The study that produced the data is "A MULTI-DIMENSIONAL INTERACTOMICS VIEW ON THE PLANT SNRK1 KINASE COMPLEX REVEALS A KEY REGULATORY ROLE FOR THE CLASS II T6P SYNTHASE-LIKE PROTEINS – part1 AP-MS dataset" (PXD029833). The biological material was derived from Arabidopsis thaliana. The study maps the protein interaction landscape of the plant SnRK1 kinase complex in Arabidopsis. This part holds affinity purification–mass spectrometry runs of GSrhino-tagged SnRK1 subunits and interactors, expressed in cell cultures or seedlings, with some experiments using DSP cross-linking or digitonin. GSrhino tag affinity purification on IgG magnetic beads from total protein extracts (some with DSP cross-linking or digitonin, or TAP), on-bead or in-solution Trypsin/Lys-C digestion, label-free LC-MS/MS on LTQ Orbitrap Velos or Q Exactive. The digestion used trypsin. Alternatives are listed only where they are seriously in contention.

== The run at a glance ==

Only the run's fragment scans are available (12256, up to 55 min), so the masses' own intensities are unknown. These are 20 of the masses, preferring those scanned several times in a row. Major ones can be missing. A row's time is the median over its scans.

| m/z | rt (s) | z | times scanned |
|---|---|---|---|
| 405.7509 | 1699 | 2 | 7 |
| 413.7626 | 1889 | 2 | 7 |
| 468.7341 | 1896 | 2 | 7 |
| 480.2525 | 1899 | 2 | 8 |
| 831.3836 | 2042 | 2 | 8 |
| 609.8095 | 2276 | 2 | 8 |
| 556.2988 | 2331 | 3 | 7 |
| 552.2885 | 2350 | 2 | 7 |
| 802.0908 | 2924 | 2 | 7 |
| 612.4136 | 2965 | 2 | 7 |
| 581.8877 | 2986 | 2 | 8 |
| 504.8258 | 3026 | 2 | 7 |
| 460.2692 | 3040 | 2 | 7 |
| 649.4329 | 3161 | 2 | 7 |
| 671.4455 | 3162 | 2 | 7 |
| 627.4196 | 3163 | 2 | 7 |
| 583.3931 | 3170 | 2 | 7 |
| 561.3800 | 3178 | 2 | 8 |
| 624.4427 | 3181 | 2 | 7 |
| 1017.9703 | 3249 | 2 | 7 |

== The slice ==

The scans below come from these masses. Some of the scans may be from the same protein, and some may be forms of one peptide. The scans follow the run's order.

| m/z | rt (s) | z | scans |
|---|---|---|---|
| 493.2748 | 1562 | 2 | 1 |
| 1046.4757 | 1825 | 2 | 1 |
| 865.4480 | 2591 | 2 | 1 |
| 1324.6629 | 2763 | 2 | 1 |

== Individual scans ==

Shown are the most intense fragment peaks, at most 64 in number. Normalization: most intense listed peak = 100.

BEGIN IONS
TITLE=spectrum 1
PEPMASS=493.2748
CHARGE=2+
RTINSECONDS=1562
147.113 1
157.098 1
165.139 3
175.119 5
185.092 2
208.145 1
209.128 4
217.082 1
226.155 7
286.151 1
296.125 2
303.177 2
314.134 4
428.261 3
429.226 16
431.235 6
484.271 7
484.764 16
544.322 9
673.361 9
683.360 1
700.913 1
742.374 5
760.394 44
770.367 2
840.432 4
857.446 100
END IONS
Ion assignments: 175.119 -> y1 | 303.177 -> y2 | 431.235 -> y3 | 544.322 -> y4 | 673.361 -> y5 | 760.394 -> y6 | 857.446 -> y7 | 429.226 -> y7(2+) | 226.155 -> b2 | 286.151 -> y2-17 | 208.145 -> b2-18 | 209.128 -> b2-17 | 484.271 -> precursor-18(2+) | 484.764 -> precursor-17(2+) | 157.098 -> int PS-28 | 185.092 -> int PS | 217.082 -> int SE | 296.125 -> int PSE-18 | 314.134 -> int PSE
Candidate sequences:
1. KPSEIQQR, probability 99%
Protein: DEAD-box ATP-dependent RNA helicase 34 (RH34, Q9C8J1)

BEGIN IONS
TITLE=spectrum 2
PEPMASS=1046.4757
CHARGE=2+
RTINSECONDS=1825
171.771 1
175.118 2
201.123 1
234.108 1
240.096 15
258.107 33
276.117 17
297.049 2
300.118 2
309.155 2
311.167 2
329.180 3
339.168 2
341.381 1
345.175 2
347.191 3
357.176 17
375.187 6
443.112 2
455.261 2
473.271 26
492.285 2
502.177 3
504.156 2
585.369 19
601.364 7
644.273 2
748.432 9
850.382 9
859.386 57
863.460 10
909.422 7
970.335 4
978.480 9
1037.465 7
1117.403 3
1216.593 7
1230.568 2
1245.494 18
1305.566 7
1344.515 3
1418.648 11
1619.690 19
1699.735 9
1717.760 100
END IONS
Ion assignments: 473.271 -> y4 | 601.364 -> y5 | 748.432 -> y6 | 863.460 -> y7 | 978.480 -> y8 | 1216.593 -> y10 | 1418.648 -> y12 | 1717.760 -> y15 | 859.386 -> y15(2+) | 276.117 -> b3 | 375.187 -> b4 | 1344.515 -> b13 | 1619.690 -> b15 | 455.261 -> y4-18 | 850.382 -> y15-18(2+) | 258.107 -> b3-18 | 357.176 -> b4-18 | 347.191 -> a4 | 1037.465 -> precursor-18(2+) | 201.123 -> int TV | 300.118 -> int PSD | 502.177 -> int PSDSD
Candidate sequences:
1. SSTVPSDSDTHDDFKPTQK, probability 99%
Protein: Monothiol glutaredoxin-S15, mitochondrial (GRXS15, Q8LBK6)

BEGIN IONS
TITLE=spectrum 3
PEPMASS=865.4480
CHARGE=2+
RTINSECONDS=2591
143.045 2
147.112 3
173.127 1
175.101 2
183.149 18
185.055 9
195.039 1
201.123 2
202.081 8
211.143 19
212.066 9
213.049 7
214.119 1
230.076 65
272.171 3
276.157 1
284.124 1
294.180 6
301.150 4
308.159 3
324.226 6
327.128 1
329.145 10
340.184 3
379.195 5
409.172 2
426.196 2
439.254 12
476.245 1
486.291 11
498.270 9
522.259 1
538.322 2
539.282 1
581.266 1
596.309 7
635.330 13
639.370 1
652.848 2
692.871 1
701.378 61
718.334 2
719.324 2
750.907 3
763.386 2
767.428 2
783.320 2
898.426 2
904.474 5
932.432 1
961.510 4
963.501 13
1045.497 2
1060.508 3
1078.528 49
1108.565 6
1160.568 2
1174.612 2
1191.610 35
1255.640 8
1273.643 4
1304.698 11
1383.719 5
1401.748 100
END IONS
Ion assignments: 147.112 -> y1 | 294.180 -> y2 | 498.270 -> y4 | 635.330 -> y5 | 763.386 -> y6 | 963.501 -> y8 | 1078.528 -> y9 | 1191.610 -> y10 | 596.309 -> y10(2+) | 1304.698 -> y11 | 652.848 -> y11(2+) | 1401.748 -> y12 | 701.378 -> y12(2+) | 750.907 -> y13(2+) | 230.076 -> b2 | 329.145 -> b3 | 426.196 -> b4 | 539.282 -> b5 | 1060.508 -> y9-18 | 692.871 -> y12-17(2+) | 212.066 -> b2-18 | 213.049 -> b2-17 | 409.172 -> b4-17 | 522.259 -> b5-17 | 202.081 -> a2 | 301.150 -> a3 | 173.127 -> int VT-28 | 183.149 -> int PL-28 | 201.123 -> int VT | 211.143 -> int PL | 214.119 -> int NV | 324.226 -> int PLI | 439.254 -> int PLID | 538.322 -> int PLIDV | 639.370 -> int PLIDVT
Candidate sequences:
1. DNVPLIDVTQHGFFK, probability 99%
Protein: Large ribosomal subunit protein uL15y (RPL27AB, Q9LR33) (or a close relative)

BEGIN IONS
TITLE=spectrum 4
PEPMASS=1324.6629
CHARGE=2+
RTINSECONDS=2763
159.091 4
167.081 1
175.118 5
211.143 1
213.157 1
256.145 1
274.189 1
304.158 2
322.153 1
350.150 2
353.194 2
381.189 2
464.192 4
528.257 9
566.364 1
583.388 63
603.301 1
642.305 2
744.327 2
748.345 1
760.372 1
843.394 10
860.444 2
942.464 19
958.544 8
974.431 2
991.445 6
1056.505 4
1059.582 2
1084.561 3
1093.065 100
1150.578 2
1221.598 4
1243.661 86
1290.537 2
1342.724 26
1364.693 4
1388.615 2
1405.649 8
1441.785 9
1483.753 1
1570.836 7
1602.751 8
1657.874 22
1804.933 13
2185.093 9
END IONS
Ion assignments: 175.118 -> y1 | 274.189 -> y2 | 583.388 -> y5 | 958.544 -> y8 | 1059.582 -> y9 | 1243.661 -> y11 | 1342.724 -> y12 | 1441.785 -> y13 | 1570.836 -> y14 | 1657.874 -> y15 | 1804.933 -> y16 | 2185.093 -> y19 | 1093.065 -> y19(2+) | 350.150 -> b2 | 464.192 -> b3 | 991.445 -> b7 | 1405.649 -> b11 | 566.364 -> y5-17 | 1084.561 -> y19-17(2+) | 974.431 -> b7-17 | 1388.615 -> b11-17 | 322.153 -> a2 | 211.143 -> int PL | 213.157 -> int LV | 381.189 -> int PPW | 528.257 -> int PPWF | 744.327 -> int PPWFSE | 159.091 -> imm W
Candidate sequences:
1. WYNPPWFSEVVPSTPYDPLVVR, probability 99%
Protein: Asparagine synthetase [glutamine-hydrolyzing] 3 (ASN3, Q9LFU1)

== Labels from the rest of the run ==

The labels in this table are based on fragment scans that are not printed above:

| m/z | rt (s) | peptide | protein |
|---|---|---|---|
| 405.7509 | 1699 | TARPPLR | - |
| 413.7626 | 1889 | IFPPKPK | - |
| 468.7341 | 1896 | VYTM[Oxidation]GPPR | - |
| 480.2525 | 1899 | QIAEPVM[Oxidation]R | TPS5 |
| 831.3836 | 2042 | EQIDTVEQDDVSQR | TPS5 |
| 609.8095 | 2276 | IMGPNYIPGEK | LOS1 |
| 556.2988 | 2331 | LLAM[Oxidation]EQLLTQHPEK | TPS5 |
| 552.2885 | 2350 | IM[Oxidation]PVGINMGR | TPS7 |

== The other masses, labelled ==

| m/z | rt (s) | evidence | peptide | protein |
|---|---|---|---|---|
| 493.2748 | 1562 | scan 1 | KPSEIQQR | RH34 |
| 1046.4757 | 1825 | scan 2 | SSTVPSDSDTHDDFKPTQK | GRXS15 |
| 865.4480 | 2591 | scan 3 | DNVPLIDVTQHGFFK | RPL27AB (or a close relative) |
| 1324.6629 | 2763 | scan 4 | WYNPPWFSEVVPSTPYDPLVVR | ASN3 |
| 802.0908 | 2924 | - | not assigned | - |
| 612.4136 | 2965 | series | probably a PEG-type polymer or detergent, one of a series 44.026 Da apart in neutral mass | - |
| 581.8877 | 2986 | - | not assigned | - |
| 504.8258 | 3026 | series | probably a PEG-type polymer or detergent, one of a series 44.026 Da apart in neutral mass | - |
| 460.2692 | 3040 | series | probably a PEG-type polymer or detergent, one of a series 44.026 Da apart in neutral mass | - |
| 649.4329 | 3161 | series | probably a PEG-type polymer or detergent, one of a series 44.026 Da apart in neutral mass | - |
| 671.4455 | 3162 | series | probably a PEG-type polymer or detergent, one of a series 44.026 Da apart in neutral mass | - |
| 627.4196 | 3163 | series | probably a PEG-type polymer or detergent, one of a series 44.026 Da apart in neutral mass | - |
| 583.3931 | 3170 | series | probably a PEG-type polymer or detergent, one of a series 44.026 Da apart in neutral mass | - |
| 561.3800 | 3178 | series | probably a PEG-type polymer or detergent, one of a series 44.026 Da apart in neutral mass | - |
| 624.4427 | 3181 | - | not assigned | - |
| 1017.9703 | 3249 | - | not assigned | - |